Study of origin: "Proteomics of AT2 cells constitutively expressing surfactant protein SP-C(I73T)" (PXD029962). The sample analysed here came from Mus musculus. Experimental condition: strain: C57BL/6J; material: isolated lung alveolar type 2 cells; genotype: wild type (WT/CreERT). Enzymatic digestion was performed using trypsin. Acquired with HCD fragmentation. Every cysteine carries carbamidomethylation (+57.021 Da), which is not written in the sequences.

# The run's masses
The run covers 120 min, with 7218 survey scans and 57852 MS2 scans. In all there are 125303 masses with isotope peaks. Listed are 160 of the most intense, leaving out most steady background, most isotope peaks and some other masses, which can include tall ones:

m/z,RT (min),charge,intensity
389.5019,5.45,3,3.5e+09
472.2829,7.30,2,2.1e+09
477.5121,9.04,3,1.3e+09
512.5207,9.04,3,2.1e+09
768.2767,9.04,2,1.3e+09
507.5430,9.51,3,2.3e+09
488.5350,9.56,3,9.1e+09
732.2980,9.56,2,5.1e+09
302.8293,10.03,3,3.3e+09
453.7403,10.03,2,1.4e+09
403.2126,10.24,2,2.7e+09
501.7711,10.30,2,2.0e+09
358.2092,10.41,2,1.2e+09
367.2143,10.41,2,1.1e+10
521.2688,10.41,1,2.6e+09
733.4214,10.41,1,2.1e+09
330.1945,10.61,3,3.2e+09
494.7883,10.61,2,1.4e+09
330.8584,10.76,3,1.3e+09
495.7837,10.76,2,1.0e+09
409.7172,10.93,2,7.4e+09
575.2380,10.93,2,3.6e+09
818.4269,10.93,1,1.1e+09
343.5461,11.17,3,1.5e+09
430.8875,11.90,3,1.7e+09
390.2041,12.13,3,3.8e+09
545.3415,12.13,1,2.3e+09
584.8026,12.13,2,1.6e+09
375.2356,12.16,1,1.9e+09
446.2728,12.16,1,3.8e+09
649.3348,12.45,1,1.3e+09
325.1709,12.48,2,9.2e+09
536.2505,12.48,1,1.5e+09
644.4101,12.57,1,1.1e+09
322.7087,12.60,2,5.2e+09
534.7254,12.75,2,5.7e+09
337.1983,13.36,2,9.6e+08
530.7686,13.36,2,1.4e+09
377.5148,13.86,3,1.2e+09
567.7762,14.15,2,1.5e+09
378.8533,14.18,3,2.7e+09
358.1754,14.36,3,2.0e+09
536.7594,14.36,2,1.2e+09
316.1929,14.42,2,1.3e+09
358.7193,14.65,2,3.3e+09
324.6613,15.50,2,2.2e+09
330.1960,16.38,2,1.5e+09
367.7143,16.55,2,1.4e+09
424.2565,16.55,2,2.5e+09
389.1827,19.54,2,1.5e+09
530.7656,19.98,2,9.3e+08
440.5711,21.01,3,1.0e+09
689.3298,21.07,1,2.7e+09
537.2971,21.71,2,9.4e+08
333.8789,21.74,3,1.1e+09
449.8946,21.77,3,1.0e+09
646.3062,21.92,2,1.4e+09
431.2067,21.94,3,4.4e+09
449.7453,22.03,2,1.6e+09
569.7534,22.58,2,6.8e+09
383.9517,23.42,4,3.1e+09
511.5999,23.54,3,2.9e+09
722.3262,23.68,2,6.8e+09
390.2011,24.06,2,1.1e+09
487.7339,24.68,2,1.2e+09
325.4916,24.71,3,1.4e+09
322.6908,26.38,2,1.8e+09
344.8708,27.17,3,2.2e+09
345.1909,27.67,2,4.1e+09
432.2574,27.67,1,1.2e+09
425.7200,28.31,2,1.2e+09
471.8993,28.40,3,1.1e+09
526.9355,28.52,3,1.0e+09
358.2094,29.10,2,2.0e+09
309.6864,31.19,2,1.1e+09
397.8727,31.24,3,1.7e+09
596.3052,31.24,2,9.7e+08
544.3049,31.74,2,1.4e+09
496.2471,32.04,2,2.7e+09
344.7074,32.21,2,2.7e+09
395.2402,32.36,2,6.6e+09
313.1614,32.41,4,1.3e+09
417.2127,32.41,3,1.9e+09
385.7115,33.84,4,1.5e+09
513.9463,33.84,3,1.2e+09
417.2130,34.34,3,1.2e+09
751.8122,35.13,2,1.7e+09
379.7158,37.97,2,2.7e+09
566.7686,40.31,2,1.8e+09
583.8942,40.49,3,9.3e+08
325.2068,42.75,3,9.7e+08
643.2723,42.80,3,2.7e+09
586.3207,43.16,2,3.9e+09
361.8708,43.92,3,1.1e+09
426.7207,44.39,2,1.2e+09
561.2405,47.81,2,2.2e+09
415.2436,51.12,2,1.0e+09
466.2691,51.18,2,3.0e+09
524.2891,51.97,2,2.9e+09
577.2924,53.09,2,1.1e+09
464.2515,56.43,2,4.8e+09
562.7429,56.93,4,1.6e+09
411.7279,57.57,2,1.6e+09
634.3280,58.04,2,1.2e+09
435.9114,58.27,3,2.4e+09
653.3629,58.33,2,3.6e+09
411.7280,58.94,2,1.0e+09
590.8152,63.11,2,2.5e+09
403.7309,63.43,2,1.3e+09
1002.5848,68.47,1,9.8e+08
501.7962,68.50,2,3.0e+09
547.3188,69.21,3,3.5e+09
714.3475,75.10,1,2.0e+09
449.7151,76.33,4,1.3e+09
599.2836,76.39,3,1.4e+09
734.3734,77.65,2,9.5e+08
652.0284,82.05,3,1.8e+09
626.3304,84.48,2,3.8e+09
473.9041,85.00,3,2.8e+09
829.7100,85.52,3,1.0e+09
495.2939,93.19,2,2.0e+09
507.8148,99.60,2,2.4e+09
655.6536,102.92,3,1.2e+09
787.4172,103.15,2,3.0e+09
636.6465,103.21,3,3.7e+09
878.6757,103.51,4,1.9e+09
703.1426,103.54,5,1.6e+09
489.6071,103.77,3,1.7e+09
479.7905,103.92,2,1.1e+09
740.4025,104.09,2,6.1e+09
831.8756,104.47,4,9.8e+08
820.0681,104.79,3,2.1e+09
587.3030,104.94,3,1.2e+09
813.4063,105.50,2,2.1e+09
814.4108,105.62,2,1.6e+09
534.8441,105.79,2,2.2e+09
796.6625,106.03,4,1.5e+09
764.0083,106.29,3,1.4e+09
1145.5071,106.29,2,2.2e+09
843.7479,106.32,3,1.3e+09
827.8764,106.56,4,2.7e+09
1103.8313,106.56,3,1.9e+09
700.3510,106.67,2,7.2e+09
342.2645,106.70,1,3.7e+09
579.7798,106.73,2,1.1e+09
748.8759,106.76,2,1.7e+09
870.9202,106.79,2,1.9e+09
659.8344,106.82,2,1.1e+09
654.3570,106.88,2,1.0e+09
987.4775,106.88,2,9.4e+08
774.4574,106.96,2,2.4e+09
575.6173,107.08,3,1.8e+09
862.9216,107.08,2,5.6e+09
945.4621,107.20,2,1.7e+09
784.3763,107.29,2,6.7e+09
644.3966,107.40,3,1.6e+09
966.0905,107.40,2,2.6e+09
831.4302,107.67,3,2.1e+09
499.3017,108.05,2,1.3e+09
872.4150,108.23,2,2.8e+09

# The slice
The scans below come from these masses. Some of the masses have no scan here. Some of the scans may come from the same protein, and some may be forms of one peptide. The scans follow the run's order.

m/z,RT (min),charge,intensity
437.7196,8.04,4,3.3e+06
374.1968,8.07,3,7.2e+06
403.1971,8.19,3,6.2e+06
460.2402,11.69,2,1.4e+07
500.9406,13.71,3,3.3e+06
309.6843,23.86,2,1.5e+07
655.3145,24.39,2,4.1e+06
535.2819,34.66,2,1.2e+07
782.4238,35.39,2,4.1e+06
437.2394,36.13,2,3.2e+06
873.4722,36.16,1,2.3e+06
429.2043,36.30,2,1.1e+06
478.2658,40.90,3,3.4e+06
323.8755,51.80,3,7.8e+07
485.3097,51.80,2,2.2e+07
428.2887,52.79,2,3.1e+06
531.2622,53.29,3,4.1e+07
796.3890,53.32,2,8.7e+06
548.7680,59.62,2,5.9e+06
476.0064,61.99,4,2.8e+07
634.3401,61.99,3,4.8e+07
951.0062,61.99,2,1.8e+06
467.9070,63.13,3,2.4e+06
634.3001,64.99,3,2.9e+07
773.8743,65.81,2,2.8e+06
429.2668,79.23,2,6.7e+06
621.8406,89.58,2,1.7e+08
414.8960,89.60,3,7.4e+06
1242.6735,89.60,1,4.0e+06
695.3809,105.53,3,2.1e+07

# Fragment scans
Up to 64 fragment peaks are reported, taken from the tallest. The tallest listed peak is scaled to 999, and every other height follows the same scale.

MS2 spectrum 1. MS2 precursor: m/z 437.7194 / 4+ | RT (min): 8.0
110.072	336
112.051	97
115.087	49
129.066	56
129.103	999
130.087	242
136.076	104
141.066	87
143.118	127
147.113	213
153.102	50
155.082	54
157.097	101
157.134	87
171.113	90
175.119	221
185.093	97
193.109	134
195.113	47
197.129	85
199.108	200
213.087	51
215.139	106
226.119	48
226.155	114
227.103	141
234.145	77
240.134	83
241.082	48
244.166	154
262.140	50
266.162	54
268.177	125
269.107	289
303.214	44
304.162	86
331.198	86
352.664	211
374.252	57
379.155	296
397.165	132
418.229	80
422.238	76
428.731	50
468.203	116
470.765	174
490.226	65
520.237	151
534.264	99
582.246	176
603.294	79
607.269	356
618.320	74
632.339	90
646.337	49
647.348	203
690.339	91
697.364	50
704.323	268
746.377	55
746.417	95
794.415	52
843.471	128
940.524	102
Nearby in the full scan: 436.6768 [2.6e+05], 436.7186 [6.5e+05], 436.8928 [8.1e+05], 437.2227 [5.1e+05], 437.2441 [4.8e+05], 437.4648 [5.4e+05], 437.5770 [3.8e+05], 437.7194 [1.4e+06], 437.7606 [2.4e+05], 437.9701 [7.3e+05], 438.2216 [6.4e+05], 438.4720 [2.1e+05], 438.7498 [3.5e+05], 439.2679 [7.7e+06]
Fragment annotation: 147.113 (y1 +K), 262.140 (y2 +D), 490.226 (y4 +NN), 618.320 (y5 +K), 746.417 (y6 +K), 843.471 (y7 +P), 422.238 (y7 2+), 940.524 (y8 +P), 470.765 (y8 2+), 269.107 (b2 +HM), 397.165 (b3 +Q), 468.203 (b4 +A), 582.246 (b5 +N), 129.103 (y1-H2O), 130.087 (y1-NH3), 379.155 (b3-H2O), 697.364 (internal-PKKNND), 110.072 (immonium H)
Putative peptide: HMQANPEPPKKNNDK
Posterior probability: 0.99
Alternatives: none found
From: Ras suppressor protein 1 (Rsu1, Q01730)

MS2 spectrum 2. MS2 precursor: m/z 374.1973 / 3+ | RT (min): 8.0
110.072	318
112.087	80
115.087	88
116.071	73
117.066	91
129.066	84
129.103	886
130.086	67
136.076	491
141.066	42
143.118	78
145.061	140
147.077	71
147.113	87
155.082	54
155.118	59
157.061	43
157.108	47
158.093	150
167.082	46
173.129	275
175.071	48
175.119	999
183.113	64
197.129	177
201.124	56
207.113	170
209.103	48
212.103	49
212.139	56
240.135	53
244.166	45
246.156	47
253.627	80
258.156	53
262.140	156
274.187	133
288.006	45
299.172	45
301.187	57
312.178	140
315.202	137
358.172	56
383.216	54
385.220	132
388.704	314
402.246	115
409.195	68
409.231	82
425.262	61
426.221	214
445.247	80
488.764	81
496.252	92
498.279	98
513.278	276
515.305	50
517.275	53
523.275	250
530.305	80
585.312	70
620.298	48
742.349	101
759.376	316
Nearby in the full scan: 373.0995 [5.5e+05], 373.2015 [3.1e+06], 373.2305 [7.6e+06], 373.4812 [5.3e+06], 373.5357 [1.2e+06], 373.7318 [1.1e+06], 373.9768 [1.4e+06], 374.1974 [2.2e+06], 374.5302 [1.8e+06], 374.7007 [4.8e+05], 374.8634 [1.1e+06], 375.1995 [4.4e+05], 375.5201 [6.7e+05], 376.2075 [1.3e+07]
Fragment annotation: 175.119 (y1 +R), 515.305 (y4 +PSR), 258.156 (y4 2+), 388.704 (y7 2+ +SSS), 445.247 (y8 2+ +I), 488.764 (y9 2+ +S), 517.275 (y10 2+ +G), 145.061 (b2 +SG), 157.108 (y1-H2O), 158.093 (y1-NH3), 498.279 (y4-NH3), 585.312 (y5-NH3), 759.376 (y7-NH3), 117.066 (a2), 112.087 (immonium R-NH3)
Putative peptide: SGSISSSPSRR
Posterior probability: 0.99
Alternatives: none found
From: Delta(14)-sterol reductase LBR (Lbr, Q3U9G9)

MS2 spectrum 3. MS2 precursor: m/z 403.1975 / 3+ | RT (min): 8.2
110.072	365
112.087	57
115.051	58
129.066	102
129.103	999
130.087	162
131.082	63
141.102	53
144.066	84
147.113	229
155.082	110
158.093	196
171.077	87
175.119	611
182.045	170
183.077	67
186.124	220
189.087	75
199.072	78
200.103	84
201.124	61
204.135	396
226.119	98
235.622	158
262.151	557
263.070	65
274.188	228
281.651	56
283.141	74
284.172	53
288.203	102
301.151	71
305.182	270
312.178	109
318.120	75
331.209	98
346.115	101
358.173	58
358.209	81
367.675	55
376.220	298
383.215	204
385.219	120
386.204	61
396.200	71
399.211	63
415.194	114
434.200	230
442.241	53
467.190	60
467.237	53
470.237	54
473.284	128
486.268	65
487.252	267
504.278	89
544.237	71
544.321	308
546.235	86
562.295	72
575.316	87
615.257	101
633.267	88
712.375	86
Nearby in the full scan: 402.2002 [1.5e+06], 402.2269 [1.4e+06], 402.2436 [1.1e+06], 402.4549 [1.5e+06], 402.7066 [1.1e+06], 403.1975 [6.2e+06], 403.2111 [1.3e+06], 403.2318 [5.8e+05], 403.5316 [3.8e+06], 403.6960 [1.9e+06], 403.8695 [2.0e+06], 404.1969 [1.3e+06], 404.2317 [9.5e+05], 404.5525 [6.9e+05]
Fragment annotation: 147.113 (y1 +K), 204.135 (y2 +G), 305.182 (y3 +T), 376.220 (y4 +A), 504.278 (y5 +Q), 575.316 (y6 +A), 115.051 (b2 +GG), 415.194 (b5 +GKD), 546.235 (b6 +M), 633.267 (b7 +S), 129.103 (y1-H2O), 130.087 (y1-NH3), 186.124 (y2-H2O), 358.209 (y4-H2O), 486.268 (y5-H2O), 487.252 (y5-NH3), 283.141 (b4-NH3), 615.257 (b7-H2O), 301.151 (internal-GKD), 358.173 (internal-GGKD)
Putative peptide: GGGKDMSAQATGK
Posterior probability: 0.99
Alternatives: none found
From: Alanine--tRNA ligase, cytoplasmic (Aars1, Q8BGQ7)

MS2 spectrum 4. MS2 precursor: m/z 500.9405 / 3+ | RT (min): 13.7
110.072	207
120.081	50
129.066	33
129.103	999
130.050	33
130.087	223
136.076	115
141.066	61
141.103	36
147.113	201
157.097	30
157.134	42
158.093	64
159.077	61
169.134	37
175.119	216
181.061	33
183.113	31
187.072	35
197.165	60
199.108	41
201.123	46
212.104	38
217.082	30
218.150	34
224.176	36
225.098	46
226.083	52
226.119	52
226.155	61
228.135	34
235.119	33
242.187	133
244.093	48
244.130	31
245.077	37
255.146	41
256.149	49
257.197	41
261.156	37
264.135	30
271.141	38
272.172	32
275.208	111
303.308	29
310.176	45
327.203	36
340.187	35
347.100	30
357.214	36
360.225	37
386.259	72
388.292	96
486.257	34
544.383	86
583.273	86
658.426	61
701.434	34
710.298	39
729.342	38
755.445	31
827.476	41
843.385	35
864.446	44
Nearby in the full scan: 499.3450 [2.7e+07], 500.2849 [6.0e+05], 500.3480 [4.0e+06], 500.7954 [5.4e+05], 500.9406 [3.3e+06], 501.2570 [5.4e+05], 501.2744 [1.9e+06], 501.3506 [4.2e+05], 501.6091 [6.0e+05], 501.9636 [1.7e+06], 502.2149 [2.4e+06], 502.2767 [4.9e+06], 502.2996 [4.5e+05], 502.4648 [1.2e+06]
Fragment annotation: 147.113 (y1 +K), 275.208 (y2 +K), 388.292 (y3 +L), 544.383 (y5 +GV), 658.426 (y6 +N), 242.187 (b2 +KI), 357.214 (b3 +D), 486.257 (b4 +E), 729.342 (b6 +NE), 843.385 (b7 +N), 129.103 (y1-H2O), 130.087 (y1-NH3), 257.197 (y2-H2O), 755.445 (y7-NH3), 224.176 (b2-H2O), 340.187 (b3-NH3), 235.119 (b4-NH3 2+), 583.273 (b5-NH3), 271.141 (internal-NGV)
Putative peptide: KIDENENNGVLKK
Posterior probability: 0.99
Alternatives: none found
From: DDB1- and CUL4-associated factor 8 (Dcaf8, Q8N7N5)

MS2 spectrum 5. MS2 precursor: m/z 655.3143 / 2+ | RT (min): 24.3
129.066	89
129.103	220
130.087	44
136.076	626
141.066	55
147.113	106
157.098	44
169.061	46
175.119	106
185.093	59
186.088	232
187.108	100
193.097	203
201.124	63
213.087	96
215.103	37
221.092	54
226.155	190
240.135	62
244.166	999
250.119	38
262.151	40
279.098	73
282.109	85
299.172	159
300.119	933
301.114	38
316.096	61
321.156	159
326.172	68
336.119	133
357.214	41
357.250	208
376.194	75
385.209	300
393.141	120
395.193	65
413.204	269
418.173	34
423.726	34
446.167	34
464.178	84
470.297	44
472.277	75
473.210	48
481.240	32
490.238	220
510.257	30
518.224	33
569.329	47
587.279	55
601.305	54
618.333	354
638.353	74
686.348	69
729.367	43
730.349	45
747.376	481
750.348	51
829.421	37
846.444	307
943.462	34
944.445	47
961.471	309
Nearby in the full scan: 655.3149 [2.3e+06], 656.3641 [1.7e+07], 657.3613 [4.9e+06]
Fragment annotation: 175.119 (y1 +R), 262.151 (y2 +S), 376.194 (y3 +N), 490.238 (y4 +N), 618.333 (y5 +K), 747.376 (y6 +E), 846.444 (y7 +V), 423.726 (y7 2+), 961.471 (y8 +D), 481.240 (y8 2+), 129.066 (b2 +AG), 186.088 (b3 +G), 464.178 (b5 +YD), 473.210 (y4-NH3), 601.305 (y5-NH3), 729.367 (y6-H2O), 730.349 (y6-NH3), 829.421 (y7-NH3), 943.462 (y8-H2O), 944.445 (y8-NH3), 446.167 (b5-H2O), 336.119 (internal-GYD), 357.214 (internal-VEK), 393.141 (internal-GGYD), 136.076 (immonium Y)
Putative peptide: AGGYDVEKNNSR
Posterior probability: 0.99
Alternatives: none found
From: Histone H1.5 (H1-5, P43276)

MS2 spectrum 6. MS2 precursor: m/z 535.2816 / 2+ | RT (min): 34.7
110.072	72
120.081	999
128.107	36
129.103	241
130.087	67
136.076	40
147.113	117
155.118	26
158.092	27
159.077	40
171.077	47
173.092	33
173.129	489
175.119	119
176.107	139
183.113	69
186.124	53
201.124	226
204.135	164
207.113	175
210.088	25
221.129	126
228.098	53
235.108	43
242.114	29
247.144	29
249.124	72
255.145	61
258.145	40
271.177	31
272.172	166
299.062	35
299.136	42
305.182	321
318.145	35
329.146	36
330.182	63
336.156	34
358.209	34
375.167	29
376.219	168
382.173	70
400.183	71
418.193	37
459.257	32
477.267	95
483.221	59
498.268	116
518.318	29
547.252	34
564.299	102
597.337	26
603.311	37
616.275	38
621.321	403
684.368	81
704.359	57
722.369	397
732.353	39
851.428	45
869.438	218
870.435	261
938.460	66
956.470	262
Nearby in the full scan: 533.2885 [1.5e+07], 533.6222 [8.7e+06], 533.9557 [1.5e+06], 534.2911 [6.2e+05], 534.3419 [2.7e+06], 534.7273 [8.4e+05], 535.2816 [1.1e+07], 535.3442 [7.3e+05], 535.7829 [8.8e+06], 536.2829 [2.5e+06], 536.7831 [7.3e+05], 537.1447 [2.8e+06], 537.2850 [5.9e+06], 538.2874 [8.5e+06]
Fragment annotation: 147.113 (y1 +K), 204.135 (y2 +G), 305.182 (y3 +T), 376.219 (y4 +A), 477.267 (y5 +T), 564.299 (y6 +S), 621.321 (y7 +G), 722.369 (y8 +T), 869.438 (y9 +F), 956.470 (y10 +S), 201.124 (b2 +IS), 129.103 (y1-H2O), 130.087 (y1-NH3), 186.124 (y2-H2O), 358.209 (y4-H2O), 459.257 (y5-H2O), 603.311 (y7-H2O), 704.359 (y8-H2O), 851.428 (y9-H2O), 938.460 (y10-H2O), 183.113 (b2-H2O), 330.182 (b3-H2O), 173.129 (a2), 159.077 (internal-TG), 173.092 (internal-TA), 207.113 (internal-SF-CO), 221.129 (internal-FT-CO), 235.108 (internal-SF), 249.124 (internal-FT), 318.145 (internal-SFT-H2O), 336.156 (internal-SFT), 120.081 (immonium F)
Putative peptide: ISFTGSTATGK
Posterior probability: 0.99
Alternatives: none found
From: Succinate-semialdehyde dehydrogenase, mitochondrial (Aldh5a1, Q8BWF0)
Probable second peptide in the scan: SIGESVPEPR [z=2] - 175.119 (y1), 258.145 (b3), 272.172 (y2), 498.268 (y4), 597.337 (y5), 684.368 (y6), 870.435 (y8)

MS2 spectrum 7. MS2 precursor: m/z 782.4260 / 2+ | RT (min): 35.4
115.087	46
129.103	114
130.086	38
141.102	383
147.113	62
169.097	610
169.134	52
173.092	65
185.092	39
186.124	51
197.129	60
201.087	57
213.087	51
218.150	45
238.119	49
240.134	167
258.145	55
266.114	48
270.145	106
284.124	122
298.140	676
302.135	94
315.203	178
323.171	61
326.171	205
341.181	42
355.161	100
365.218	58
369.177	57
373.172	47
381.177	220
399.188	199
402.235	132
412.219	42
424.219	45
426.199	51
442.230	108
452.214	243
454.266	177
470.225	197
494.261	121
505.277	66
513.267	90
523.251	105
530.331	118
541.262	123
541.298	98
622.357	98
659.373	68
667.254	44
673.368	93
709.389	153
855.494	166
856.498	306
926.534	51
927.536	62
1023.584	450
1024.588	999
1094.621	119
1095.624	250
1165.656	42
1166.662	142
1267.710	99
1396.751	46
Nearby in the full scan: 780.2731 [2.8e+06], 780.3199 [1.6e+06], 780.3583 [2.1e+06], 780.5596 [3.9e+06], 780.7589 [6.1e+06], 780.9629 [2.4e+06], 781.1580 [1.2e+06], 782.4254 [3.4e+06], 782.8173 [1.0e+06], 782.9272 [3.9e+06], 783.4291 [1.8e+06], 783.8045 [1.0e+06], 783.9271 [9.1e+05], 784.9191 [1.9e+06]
Fragment annotation: 147.113 (y1 +K), 218.150 (y2 +A), 315.203 (y3 +P), 402.235 (y4 +S), 530.331 (y5 +K), 659.373 (y6 +E), 855.494 (y8 +PV), 926.534 (y9 +A), 1023.584 (y10 +P), 1094.621 (y11 +A), 1165.656 (y12 +A), 169.097 (b2 +PA), 298.140 (b3 +E), 399.188 (b4 +T), 470.225 (b5 +A), 541.262 (b6 +A), 129.103 (y1-H2O), 130.086 (y1-NH3), 381.177 (b4-H2O), 452.214 (b5-H2O), 523.251 (b6-H2O), 141.102 (a2), 270.145 (a3), 442.230 (a5), 513.267 (a6), 169.134 (internal-PV-CO), 173.092 (internal-TA), 185.092 (internal-SP), 197.129 (internal-PV), 201.087 (internal-AE), 240.134 (internal-AAP), 258.145 (internal-EK), 284.124 (internal-AET-H2O), 302.135 (internal-AET), 326.171 (internal-PVE), 341.181 (internal-TAAP), 365.218 (internal-PAPV), 373.172 (internal-AETA), 454.266 (internal-PVEK), 494.261 (internal-PAPVE), 541.298 (internal-PVEKS), 622.357 (internal-PAPVEK)
Putative peptide: PAETAAPAPVEKSPAK
Posterior probability: 0.99
Alternatives: none found
From: Histone H1.5 (H1-5, P43276)

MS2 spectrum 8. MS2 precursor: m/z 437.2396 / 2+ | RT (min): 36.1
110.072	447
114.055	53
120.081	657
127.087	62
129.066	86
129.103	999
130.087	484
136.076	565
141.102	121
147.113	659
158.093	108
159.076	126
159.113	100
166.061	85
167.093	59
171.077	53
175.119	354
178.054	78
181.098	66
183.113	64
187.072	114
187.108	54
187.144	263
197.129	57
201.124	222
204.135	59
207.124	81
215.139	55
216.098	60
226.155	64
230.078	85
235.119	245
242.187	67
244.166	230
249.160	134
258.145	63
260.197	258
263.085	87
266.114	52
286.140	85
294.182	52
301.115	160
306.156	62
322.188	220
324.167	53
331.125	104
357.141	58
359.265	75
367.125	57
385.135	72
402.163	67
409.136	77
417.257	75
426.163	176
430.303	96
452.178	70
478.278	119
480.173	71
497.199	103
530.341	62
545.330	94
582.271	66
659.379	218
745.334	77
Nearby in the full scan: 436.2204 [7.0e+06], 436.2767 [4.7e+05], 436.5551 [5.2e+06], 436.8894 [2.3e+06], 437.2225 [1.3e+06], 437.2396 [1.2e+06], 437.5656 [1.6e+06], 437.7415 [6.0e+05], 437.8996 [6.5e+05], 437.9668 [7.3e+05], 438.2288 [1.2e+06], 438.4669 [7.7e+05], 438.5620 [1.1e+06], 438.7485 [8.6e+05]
Fragment annotation: 147.113 (y1 +K), 260.197 (y2 +L), 359.265 (y3 +V), 430.303 (y4 +A), 545.330 (y5 +D), 659.379 (y6 +N), 114.055 (b1 +(+42.01)-A), 129.103 (y1-H2O), 130.087 (y1-NH3), 242.187 (y2-H2O), 426.163 (b4-H2O), 497.199 (b5-H2O), 187.108 (a2), 286.140 (internal-DAV), 301.115 (internal-NDA), 331.125 (internal-TND), 402.163 (internal-TNDA)
Putative peptide: (+42.01)-ATNDAVLK
Posterior probability: 0.99
Alternatives: none found
From: Aminoacyl tRNA synthase complex-interacting multifunctional protein 1 (Aimp1, P31230)

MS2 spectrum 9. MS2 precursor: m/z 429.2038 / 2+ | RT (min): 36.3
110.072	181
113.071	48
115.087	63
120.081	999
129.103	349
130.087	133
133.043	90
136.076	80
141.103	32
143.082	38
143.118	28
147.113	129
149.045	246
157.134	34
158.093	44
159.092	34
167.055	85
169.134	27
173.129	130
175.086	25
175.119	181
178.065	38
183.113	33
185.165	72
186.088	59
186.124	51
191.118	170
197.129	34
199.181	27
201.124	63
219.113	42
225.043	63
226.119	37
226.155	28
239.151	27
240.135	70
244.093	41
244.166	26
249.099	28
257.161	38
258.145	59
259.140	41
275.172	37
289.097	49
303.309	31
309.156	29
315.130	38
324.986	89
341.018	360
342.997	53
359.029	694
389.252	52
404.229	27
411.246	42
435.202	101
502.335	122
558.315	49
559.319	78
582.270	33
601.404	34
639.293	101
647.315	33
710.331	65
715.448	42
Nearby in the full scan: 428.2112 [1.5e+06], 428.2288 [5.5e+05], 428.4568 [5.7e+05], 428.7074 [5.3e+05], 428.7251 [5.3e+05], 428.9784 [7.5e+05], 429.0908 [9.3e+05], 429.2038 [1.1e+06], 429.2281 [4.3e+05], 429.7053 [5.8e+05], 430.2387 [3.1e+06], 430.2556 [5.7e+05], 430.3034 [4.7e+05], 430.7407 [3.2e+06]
Fragment annotation: 147.113 (y1 +K), 275.172 (y2 +Q), 435.202 (y3 +C), 582.270 (y4 +F), 639.293 (y5 +G), 710.331 (y6 +A), 219.113 (b2 +FA), 129.103 (y1-H2O), 130.087 (y1-NH3), 257.161 (y2-H2O), 258.145 (y2-NH3), 191.118 (a2), 120.081 (immonium F), 133.043 (immonium C(cam))
Putative peptide: FAGFCQK
Posterior probability: 0.99
Alternatives: none found
From: N-acetyl-D-glucosamine kinase (Nagk, Q9QZ08)

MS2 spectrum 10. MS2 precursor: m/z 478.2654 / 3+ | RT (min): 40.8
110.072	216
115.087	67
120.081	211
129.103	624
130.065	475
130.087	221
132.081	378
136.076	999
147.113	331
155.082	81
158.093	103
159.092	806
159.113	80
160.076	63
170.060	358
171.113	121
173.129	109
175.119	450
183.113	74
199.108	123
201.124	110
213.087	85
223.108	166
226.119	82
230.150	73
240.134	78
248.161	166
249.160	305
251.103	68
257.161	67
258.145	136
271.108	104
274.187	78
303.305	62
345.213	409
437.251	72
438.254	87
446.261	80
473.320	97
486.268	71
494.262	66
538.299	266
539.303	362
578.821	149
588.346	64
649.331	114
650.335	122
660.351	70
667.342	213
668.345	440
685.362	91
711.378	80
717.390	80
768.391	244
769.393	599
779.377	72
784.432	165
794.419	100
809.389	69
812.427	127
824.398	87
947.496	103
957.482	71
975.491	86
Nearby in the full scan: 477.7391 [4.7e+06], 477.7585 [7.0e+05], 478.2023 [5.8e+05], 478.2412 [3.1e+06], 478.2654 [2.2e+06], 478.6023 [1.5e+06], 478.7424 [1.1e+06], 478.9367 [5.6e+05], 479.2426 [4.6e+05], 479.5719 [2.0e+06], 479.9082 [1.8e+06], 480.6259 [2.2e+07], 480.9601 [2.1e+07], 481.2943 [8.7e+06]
Fragment annotation: 147.113 (y1 +K), 248.161 (y2 +T), 345.213 (y3 +P), 446.261 (y4 +T), 578.821 (y10 2+), 660.351 (y11 2+ +Y), 494.262 (b8 2+), 129.103 (y1-H2O), 130.087 (y1-NH3), 230.150 (y2-H2O), 249.160 (a2), 486.268 (internal-SLRE), 136.076 (immonium Y)
Putative peptide: IYSLREPQTPTK
Posterior probability: 0.99
Alternatives: none found
From: Nuclear pore complex protein Nup88 (Nup88, Q8CEC0)
Probable second peptide in the scan: WTETYVR [z=2] - 175.119 (y1), 274.187 (y2), 437.251 (y3), 538.299 (y4), 667.342 (y5), 768.391 (y6)

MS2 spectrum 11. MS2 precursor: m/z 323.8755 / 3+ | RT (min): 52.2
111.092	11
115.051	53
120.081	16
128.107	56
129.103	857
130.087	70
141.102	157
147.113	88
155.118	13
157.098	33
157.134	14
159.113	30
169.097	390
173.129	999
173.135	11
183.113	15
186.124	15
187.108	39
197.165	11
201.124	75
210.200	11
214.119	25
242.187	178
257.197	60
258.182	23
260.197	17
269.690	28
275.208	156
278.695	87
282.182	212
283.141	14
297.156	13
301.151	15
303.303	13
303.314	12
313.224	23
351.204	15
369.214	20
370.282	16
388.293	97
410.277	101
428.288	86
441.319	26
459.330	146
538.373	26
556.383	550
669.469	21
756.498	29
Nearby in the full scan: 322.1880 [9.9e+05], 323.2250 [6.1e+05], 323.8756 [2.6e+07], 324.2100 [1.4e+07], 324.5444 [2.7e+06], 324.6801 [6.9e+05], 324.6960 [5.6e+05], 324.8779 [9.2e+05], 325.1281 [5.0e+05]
Fragment annotation: 147.113 (y1 +K), 275.208 (y2 +K), 388.293 (y3 +L), 459.330 (y4 +A), 556.383 (y5 +P), 278.695 (y5 2+), 669.469 (y6 +L), 756.498 (y7 +S), 428.288 (y8 2+ +V), 115.051 (b2 +GG), 214.119 (b3 +V), 301.151 (b4 +S), 129.103 (y1-H2O), 130.087 (y1-NH3), 257.197 (y2-H2O), 258.182 (y2-NH3), 370.282 (y3-H2O), 441.319 (y4-H2O), 283.141 (b4-H2O), 186.124 (a3), 282.182 (internal-LPA), 313.224 (internal-ALK), 369.214 (internal-SLPA), 410.277 (internal-PALK)
Putative peptide: GGVSLPALKK
Posterior probability: 0.99
Alternatives: none found
From: Histone H1.5 (H1-5, P43276)

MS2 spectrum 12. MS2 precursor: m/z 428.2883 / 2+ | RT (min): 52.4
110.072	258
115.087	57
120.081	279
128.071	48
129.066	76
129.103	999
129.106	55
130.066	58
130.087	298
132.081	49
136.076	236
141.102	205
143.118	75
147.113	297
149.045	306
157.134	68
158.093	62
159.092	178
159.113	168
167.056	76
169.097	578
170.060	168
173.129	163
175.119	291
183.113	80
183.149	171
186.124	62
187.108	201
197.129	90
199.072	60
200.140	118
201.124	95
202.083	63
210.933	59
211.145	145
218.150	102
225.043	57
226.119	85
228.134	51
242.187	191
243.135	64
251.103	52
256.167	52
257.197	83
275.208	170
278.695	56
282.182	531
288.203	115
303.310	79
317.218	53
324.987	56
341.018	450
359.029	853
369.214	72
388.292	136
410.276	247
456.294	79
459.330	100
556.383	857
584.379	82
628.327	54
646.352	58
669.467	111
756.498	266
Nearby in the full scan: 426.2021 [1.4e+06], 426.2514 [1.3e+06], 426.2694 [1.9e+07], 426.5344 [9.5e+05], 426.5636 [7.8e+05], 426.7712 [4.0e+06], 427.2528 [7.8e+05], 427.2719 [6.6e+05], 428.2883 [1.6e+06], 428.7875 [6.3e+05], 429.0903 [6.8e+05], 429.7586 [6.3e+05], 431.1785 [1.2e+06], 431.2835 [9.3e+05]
Compared with scan 11, the neutral mass is about 114.04 Da lighter. The peaks in common include scan 11's y1, y2, y3, y4, y5, y5 2+, y6 and y7. Shifted by that mass: scan 11's b4 to 187.108 (b2 here).
Fragment annotation: 147.113 (y1 +K), 275.208 (y2 +K), 388.292 (y3 +L), 459.330 (y4 +A), 556.383 (y5 +P), 278.695 (y5 2+), 669.467 (y6 +L), 756.498 (y7 +S), 187.108 (b2 +VS), 129.103 (y1-H2O), 130.087 (y1-NH3), 257.197 (y2-H2O), 169.097 (b2-H2O), 282.182 (b3-H2O), 159.113 (a2), 369.214 (internal-SLPA), 410.276 (internal-PALK)
Putative peptide: VSLPALKK
Posterior probability: 0.99
Alternatives: none found
From: Histone H1.5 (H1-5, P43276)

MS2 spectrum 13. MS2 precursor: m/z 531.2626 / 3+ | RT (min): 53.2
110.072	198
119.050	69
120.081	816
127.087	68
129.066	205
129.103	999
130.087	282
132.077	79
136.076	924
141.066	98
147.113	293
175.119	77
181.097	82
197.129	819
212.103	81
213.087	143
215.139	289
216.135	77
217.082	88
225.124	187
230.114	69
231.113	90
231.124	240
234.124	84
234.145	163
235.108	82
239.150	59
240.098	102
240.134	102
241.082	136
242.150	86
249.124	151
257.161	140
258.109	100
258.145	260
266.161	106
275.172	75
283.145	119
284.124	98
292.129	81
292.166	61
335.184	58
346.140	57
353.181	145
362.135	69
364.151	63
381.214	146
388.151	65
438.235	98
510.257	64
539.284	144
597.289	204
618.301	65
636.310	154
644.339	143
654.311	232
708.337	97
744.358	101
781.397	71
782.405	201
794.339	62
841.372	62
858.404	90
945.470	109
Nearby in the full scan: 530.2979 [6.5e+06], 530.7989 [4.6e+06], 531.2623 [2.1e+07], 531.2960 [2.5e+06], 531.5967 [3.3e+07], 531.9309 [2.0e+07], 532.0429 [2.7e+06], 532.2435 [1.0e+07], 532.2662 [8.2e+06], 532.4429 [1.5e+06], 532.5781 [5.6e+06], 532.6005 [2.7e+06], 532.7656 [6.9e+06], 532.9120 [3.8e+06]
Fragment annotation: 147.113 (y1 +K), 275.172 (y2 +Q), 438.235 (y3 +Y), 539.284 (y4 +T), 654.311 (y5 +D), 782.405 (y6 +K), 945.470 (y7 +Y), 129.103 (y1-H2O), 130.087 (y1-NH3), 257.161 (y2-H2O), 258.145 (y2-NH3), 225.124 (b2-H2O), 353.181 (b3-H2O), 215.139 (a2), 120.081 (immonium F), 136.076 (immonium Y)
Putative peptide: ELQEFYKDTYQK
Posterior probability: 0.98
Alternatives: none found
From: CD9 antigen (Cd9, P40240)

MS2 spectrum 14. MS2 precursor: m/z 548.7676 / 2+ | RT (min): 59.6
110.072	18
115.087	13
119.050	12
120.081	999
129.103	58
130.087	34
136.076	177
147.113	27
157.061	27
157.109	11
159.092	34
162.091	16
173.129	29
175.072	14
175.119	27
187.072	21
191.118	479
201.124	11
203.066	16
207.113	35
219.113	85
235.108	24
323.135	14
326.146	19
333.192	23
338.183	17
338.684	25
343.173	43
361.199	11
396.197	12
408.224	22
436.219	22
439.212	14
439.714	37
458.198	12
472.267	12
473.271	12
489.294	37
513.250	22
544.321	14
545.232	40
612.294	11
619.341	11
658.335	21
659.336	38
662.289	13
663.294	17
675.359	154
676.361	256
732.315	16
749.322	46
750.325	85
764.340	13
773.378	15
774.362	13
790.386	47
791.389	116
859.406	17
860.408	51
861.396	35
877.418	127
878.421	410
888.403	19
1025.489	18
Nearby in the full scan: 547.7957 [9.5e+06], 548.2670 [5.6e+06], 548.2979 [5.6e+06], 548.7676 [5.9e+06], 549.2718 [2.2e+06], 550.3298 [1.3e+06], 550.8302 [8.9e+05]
Fragment annotation: 175.119 (y1 +R), 791.389 (y6), 396.197 (y6 2+), 878.421 (y7 +S), 439.714 (y7 2+), 1025.489 (y8 +F), 513.250 (y8 2+), 219.113 (b2 +AF), 157.109 (y1-H2O), 773.378 (y6-H2O), 774.362 (y6-NH3), 860.408 (y7-H2O), 861.396 (y7-NH3), 191.118 (a2), 207.113 (internal-FS-CO), 235.108 (internal-FS), 120.081 (immonium F)
Putative peptide: AFSQQSCLR
Posterior probability: 0.85
Alternatives: another sequence or form [0.15]
From: Zinc finger protein 977 (Zfp977, L7N2E7)

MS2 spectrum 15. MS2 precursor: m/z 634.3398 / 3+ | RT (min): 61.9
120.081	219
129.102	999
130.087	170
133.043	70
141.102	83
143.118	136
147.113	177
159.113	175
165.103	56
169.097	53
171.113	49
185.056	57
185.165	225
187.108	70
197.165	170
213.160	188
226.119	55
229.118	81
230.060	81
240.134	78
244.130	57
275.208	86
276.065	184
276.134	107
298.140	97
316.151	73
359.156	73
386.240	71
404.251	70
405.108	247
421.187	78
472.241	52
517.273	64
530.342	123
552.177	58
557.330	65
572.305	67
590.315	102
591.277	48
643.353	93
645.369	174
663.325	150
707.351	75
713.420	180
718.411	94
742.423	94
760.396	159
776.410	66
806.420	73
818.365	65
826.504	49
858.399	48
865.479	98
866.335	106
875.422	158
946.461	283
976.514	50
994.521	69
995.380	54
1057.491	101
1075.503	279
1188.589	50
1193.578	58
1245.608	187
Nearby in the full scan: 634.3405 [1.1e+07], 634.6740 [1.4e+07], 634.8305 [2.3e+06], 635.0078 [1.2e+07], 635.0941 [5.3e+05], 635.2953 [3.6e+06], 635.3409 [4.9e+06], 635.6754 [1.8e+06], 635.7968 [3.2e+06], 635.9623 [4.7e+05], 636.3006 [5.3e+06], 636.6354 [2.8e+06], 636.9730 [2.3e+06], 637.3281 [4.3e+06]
Fragment annotation: 147.113 (y1 +K), 530.342 (y4 +RLN), 645.369 (y5 +D), 760.396 (y6 +D), 875.422 (y7 +D), 946.461 (y8 +A), 1075.503 (y9 +E), 1188.589 (y10 +I), 1245.608 (y11 +G), 557.330 (b5), 713.420 (b7 +VG), 826.504 (b8 +I), 129.102 (y1-H2O), 130.087 (y1-NH3), 244.130 (y2-NH3), 858.399 (y7-NH3), 1057.491 (y9-H2O), 707.351 (y13-H2O 2+), 298.140 (internal-LDS-H2O), 316.151 (internal-LDS), 359.156 (internal-DSVG)
Putative peptide: KILDSVGIEADDDRLNK
Posterior probability: 0.99
Alternatives: none found
From: Large ribosomal subunit protein P2 (Rplp2, P99027)

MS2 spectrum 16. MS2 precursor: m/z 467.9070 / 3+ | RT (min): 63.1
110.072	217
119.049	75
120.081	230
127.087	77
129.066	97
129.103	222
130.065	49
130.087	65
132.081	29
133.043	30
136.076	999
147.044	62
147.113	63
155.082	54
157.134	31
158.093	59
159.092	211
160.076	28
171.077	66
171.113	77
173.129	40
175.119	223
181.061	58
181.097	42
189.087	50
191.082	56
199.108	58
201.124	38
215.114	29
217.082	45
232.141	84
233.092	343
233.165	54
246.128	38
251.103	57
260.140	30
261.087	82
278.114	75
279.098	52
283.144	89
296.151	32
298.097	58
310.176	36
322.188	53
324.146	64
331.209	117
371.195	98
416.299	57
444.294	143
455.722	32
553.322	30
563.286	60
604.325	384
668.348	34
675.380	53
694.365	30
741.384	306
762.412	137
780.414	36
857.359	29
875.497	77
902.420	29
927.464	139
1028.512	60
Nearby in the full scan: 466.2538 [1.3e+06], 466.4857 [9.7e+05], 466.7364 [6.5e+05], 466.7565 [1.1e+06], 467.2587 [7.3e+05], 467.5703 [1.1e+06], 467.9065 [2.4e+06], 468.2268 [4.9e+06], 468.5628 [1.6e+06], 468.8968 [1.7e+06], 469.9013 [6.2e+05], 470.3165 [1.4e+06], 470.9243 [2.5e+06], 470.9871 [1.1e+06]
Fragment annotation: 175.119 (y1 +R), 416.299 (y3 +KI), 675.380 (y6 +SGD), 762.412 (y7 +S), 875.497 (y8 +L), 217.082 (b2 +TD), 158.093 (y1-NH3), 189.087 (a2), 120.081 (immonium F), 136.076 (immonium Y)
Putative peptide: TDYFLSSGDKIR
Posterior probability: 0.99
Alternatives: none found
From: Phytanoyl-CoA dioxygenase domain-containing protein 1 (Phyhd1, Q9DB26)
Probable second peptide in the scan: YNPTWHCIVGR [z=3] - 232.141 (y2), 278.114 (b2), 331.209 (y3), 444.294 (y4), 604.325 (y5), 741.384 (y6), 927.464 (y7), 1028.512 (y8)

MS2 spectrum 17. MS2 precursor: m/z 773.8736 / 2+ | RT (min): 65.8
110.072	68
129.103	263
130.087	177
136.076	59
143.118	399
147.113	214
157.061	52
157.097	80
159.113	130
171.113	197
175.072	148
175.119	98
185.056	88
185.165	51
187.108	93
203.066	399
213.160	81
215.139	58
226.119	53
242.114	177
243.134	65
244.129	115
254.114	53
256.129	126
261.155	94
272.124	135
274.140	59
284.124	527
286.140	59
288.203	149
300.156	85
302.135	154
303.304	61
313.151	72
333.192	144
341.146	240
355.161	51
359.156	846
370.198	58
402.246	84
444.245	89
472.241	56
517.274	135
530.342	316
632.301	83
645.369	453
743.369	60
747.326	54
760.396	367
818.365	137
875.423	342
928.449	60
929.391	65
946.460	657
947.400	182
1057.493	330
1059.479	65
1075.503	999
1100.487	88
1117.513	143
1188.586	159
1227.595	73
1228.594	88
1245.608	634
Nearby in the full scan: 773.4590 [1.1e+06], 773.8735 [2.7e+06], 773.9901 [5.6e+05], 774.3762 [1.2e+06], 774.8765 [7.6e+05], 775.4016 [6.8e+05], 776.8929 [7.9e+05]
Compared with scan 15, the neutral mass is about 354.26 Da lighter. The peaks in common include scan 15's y4, y5, y6, y7, y8, y9, y10 and y11. Moved by the same mass: that scan's b5 to 203.066 (b2 here), b7 to 359.156 (b4 here), b8 to 472.241 (b5 here).
Fragment annotation: 147.113 (y1 +K), 261.155 (y2 +N), 530.342 (y4 +RL), 645.369 (y5 +D), 760.396 (y6 +D), 875.423 (y7 +D), 946.460 (y8 +A), 1075.503 (y9 +E), 1188.586 (y10 +I), 1245.608 (y11 +G), 203.066 (b2 +DS), 302.135 (b3 +V), 359.156 (b4 +G), 472.241 (b5 +I), 129.103 (y1-H2O), 130.087 (y1-NH3), 244.129 (y2-NH3), 743.369 (y6-NH3), 928.449 (y8-H2O), 1057.493 (y9-H2O), 1227.595 (y11-H2O), 185.056 (b2-H2O), 284.124 (b3-H2O), 341.146 (b4-H2O), 175.072 (a2), 274.140 (a3), 444.245 (a5), 143.118 (internal-GI-CO), 157.097 (internal-VG), 159.113 (internal-SV-CO), 171.113 (internal-GI), 187.108 (internal-SV), 215.139 (internal-IE-CO), 243.134 (internal-IE), 300.156 (internal-GIE), 1228.594 (y11-H2O isotope)
Putative peptide: DSVGIEADDDRLNK
Posterior probability: 0.99
Alternatives: none found
From: Large ribosomal subunit protein P2 (Rplp2, P99027)

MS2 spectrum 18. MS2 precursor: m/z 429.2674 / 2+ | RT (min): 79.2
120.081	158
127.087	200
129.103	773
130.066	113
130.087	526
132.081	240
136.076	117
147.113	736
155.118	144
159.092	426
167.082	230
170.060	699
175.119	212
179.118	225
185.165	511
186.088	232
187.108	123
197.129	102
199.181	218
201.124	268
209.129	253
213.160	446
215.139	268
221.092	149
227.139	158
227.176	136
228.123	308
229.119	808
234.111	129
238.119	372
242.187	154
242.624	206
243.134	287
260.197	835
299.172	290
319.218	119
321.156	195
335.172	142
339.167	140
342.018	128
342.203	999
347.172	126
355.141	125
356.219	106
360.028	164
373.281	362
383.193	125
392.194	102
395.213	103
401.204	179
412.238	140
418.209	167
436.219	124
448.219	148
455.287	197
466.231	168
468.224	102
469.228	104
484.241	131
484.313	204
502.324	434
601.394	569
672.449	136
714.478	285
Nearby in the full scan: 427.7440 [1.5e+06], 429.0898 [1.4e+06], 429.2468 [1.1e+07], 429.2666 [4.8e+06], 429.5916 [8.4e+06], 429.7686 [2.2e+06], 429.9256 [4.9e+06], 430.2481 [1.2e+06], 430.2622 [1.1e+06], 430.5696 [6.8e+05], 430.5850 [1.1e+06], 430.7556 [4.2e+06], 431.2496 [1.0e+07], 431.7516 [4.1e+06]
Fragment annotation: 147.113 (y1 +K), 260.197 (y2 +I), 373.281 (y3 +L), 502.324 (y4 +E), 129.103 (y1-H2O), 130.087 (y1-NH3), 242.187 (y2-H2O), 484.313 (y4-H2O), 468.224 (b4-NH3)
Putative peptide: QARELIK
Posterior probability: 0.35
Alternatives: QGASILIR [0.10]; another sequence or form [0.55]
The evidence is split between these peptides.

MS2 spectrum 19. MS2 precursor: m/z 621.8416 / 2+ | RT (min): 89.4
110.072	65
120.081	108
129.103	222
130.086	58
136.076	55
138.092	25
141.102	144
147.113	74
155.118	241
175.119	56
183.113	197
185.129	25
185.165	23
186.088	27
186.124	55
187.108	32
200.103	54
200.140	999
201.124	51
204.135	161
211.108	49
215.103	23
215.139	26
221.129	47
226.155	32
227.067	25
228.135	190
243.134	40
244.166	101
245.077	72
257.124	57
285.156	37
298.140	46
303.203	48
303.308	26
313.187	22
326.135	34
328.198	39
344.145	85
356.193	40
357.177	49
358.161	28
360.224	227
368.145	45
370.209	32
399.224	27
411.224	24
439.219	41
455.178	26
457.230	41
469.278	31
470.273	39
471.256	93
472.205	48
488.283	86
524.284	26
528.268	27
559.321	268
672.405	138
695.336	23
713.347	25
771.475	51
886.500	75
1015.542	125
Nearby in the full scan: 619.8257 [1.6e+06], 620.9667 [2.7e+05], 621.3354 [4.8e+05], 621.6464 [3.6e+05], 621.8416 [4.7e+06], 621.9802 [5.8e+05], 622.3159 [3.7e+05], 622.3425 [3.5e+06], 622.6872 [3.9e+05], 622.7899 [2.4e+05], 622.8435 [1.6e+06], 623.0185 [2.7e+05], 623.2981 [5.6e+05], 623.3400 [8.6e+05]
Fragment annotation: 147.113 (y1 +K), 204.135 (y2 +G), 303.203 (y3 +V), 360.224 (y4 +G), 488.283 (y5 +Q), 559.321 (y6 +A), 672.405 (y7 +I), 771.475 (y8 +V), 886.500 (y9 +D), 1015.542 (y10 +E), 228.135 (b2 +NI), 357.177 (b3 +E), 472.205 (b4 +D), 129.103 (y1-H2O), 130.086 (y1-NH3), 186.124 (y2-H2O), 187.108 (y2-NH3), 471.256 (y5-NH3), 211.108 (b2-NH3), 455.178 (b4-NH3), 200.140 (a2), 185.129 (internal-IA), 186.088 (internal-QG), 200.103 (internal-AQ), 215.103 (internal-DV), 215.139 (internal-IE-CO), 227.067 (internal-ED-H2O), 243.134 (internal-IE), 245.077 (internal-ED), 257.124 (internal-AQG), 285.156 (internal-QGV), 313.187 (internal-IAQ), 326.135 (internal-EDV-H2O), 344.145 (internal-EDV), 356.193 (internal-AQGV), 358.161 (internal-IED), 370.209 (internal-IAQG), 399.224 (internal-DVIA), 457.230 (internal-IEDV)
Putative peptide: NIEDVIAQGVGK
Posterior probability: 0.99
Alternatives: none found
From: Large ribosomal subunit protein P2 (Rplp2, P99027)

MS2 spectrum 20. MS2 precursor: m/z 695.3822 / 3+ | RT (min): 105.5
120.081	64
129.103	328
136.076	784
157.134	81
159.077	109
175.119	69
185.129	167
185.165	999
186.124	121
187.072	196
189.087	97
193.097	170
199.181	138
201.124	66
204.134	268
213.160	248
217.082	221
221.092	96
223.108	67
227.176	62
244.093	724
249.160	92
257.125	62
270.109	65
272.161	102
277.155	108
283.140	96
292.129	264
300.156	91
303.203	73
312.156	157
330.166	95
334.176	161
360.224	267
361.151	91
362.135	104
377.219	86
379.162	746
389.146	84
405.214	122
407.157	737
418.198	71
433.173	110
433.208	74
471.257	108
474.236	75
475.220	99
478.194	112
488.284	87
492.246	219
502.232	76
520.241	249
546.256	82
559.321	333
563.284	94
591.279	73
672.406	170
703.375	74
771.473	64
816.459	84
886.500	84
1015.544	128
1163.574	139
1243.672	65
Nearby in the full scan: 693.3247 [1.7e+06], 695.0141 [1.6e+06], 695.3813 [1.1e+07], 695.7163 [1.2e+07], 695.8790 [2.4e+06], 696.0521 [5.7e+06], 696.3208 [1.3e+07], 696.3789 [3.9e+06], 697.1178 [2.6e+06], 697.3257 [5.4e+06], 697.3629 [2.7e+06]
Relative to scan 19, the neutral mass is about 841.46 Da heavier. Recurring here: that scan's y3, y4, y5, y6, y7, y8, y9 and y10.
Fragment annotation: 204.134 (y2 +GK), 303.203 (y3 +V), 360.224 (y4 +G), 488.284 (y5 +Q), 559.321 (y6 +A), 672.406 (y7 +I), 771.473 (y8 +V), 886.500 (y9 +D), 1015.544 (y10 +E), 213.160 (b2 +VI), 129.103 (y1-H2O), 186.124 (y2-H2O), 471.257 (y5-NH3), 185.165 (a2), 257.125 (internal-AQG), 312.156 (internal-ISE-H2O), 330.166 (internal-ISE)
Putative peptide: VISELN(+0.98)GKNIEDVIAQGVGK
Posterior probability: 0.55
Alternatives: VISELNGKN(+0.98)IEDVIAQGVGK [0.40]
Same sequence; the site is what is uncertain.
From: Large ribosomal subunit protein P2 (Rplp2, P99027)

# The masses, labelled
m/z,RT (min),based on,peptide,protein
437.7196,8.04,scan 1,HMQANPEPPKKNNDK,Rsu1
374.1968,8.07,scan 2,SGSISSSPSRR,Lbr
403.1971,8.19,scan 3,GGGKDMSAQATGK,Aars1
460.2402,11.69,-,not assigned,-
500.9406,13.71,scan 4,KIDENENNGVLKK,Dcaf8
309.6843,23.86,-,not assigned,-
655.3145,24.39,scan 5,AGGYDVEKNNSR,H1-5
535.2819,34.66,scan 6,ISFTGSTATGK,Aldh5a1
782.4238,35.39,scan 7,PAETAAPAPVEKSPAK,H1-5
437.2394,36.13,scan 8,(+42.01)-ATNDAVLK,Aimp1
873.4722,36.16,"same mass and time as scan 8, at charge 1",(+42.01)-ATNDAVLK,Aimp1
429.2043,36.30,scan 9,FAGFCQK,Nagk
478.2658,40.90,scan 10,IYSLREPQTPTK,Nup88
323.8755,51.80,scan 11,GGVSLPALKK,H1-5
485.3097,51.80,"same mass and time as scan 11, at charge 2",GGVSLPALKK,H1-5
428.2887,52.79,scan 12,VSLPALKK,H1-5
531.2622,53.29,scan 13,ELQEFYKDTYQK,Cd9
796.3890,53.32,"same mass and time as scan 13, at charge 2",ELQEFYKDTYQK,Cd9
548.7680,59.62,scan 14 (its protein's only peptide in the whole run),AFSQQSCLR,Zfp977 (rests on one peptide)
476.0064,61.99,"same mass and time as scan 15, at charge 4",KILDSVGIEADDDRLNK,Rplp2
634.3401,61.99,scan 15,KILDSVGIEADDDRLNK,Rplp2
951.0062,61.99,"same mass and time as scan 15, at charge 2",KILDSVGIEADDDRLNK,Rplp2
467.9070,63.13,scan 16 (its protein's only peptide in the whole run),TDYFLSSGDKIR,Phyhd1 (rests on one peptide)
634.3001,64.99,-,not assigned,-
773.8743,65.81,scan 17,DSVGIEADDDRLNK,Rplp2
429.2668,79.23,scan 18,QARELIK (only a guess),-
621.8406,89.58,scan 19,NIEDVIAQGVGK,Rplp2
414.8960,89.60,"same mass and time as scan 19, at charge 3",NIEDVIAQGVGK,Rplp2
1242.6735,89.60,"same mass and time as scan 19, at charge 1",NIEDVIAQGVGK,Rplp2
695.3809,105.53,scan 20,VISELN(+0.98)GKNIEDVIAQGVGK (site uncertain),Rplp2

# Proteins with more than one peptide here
- Scans 5, 7, 11 and 12: 4 peptides of Histone H1.5 (H1-5, P43276). These scans cover residues 6-21, 55-64 and 68-79 of its 223 residues.
- Scans 15, 17, 19 and 20: 4 peptides of Large ribosomal subunit protein P2 (Rplp2, P99027). These scans cover residues 25-61 of its 115 residues.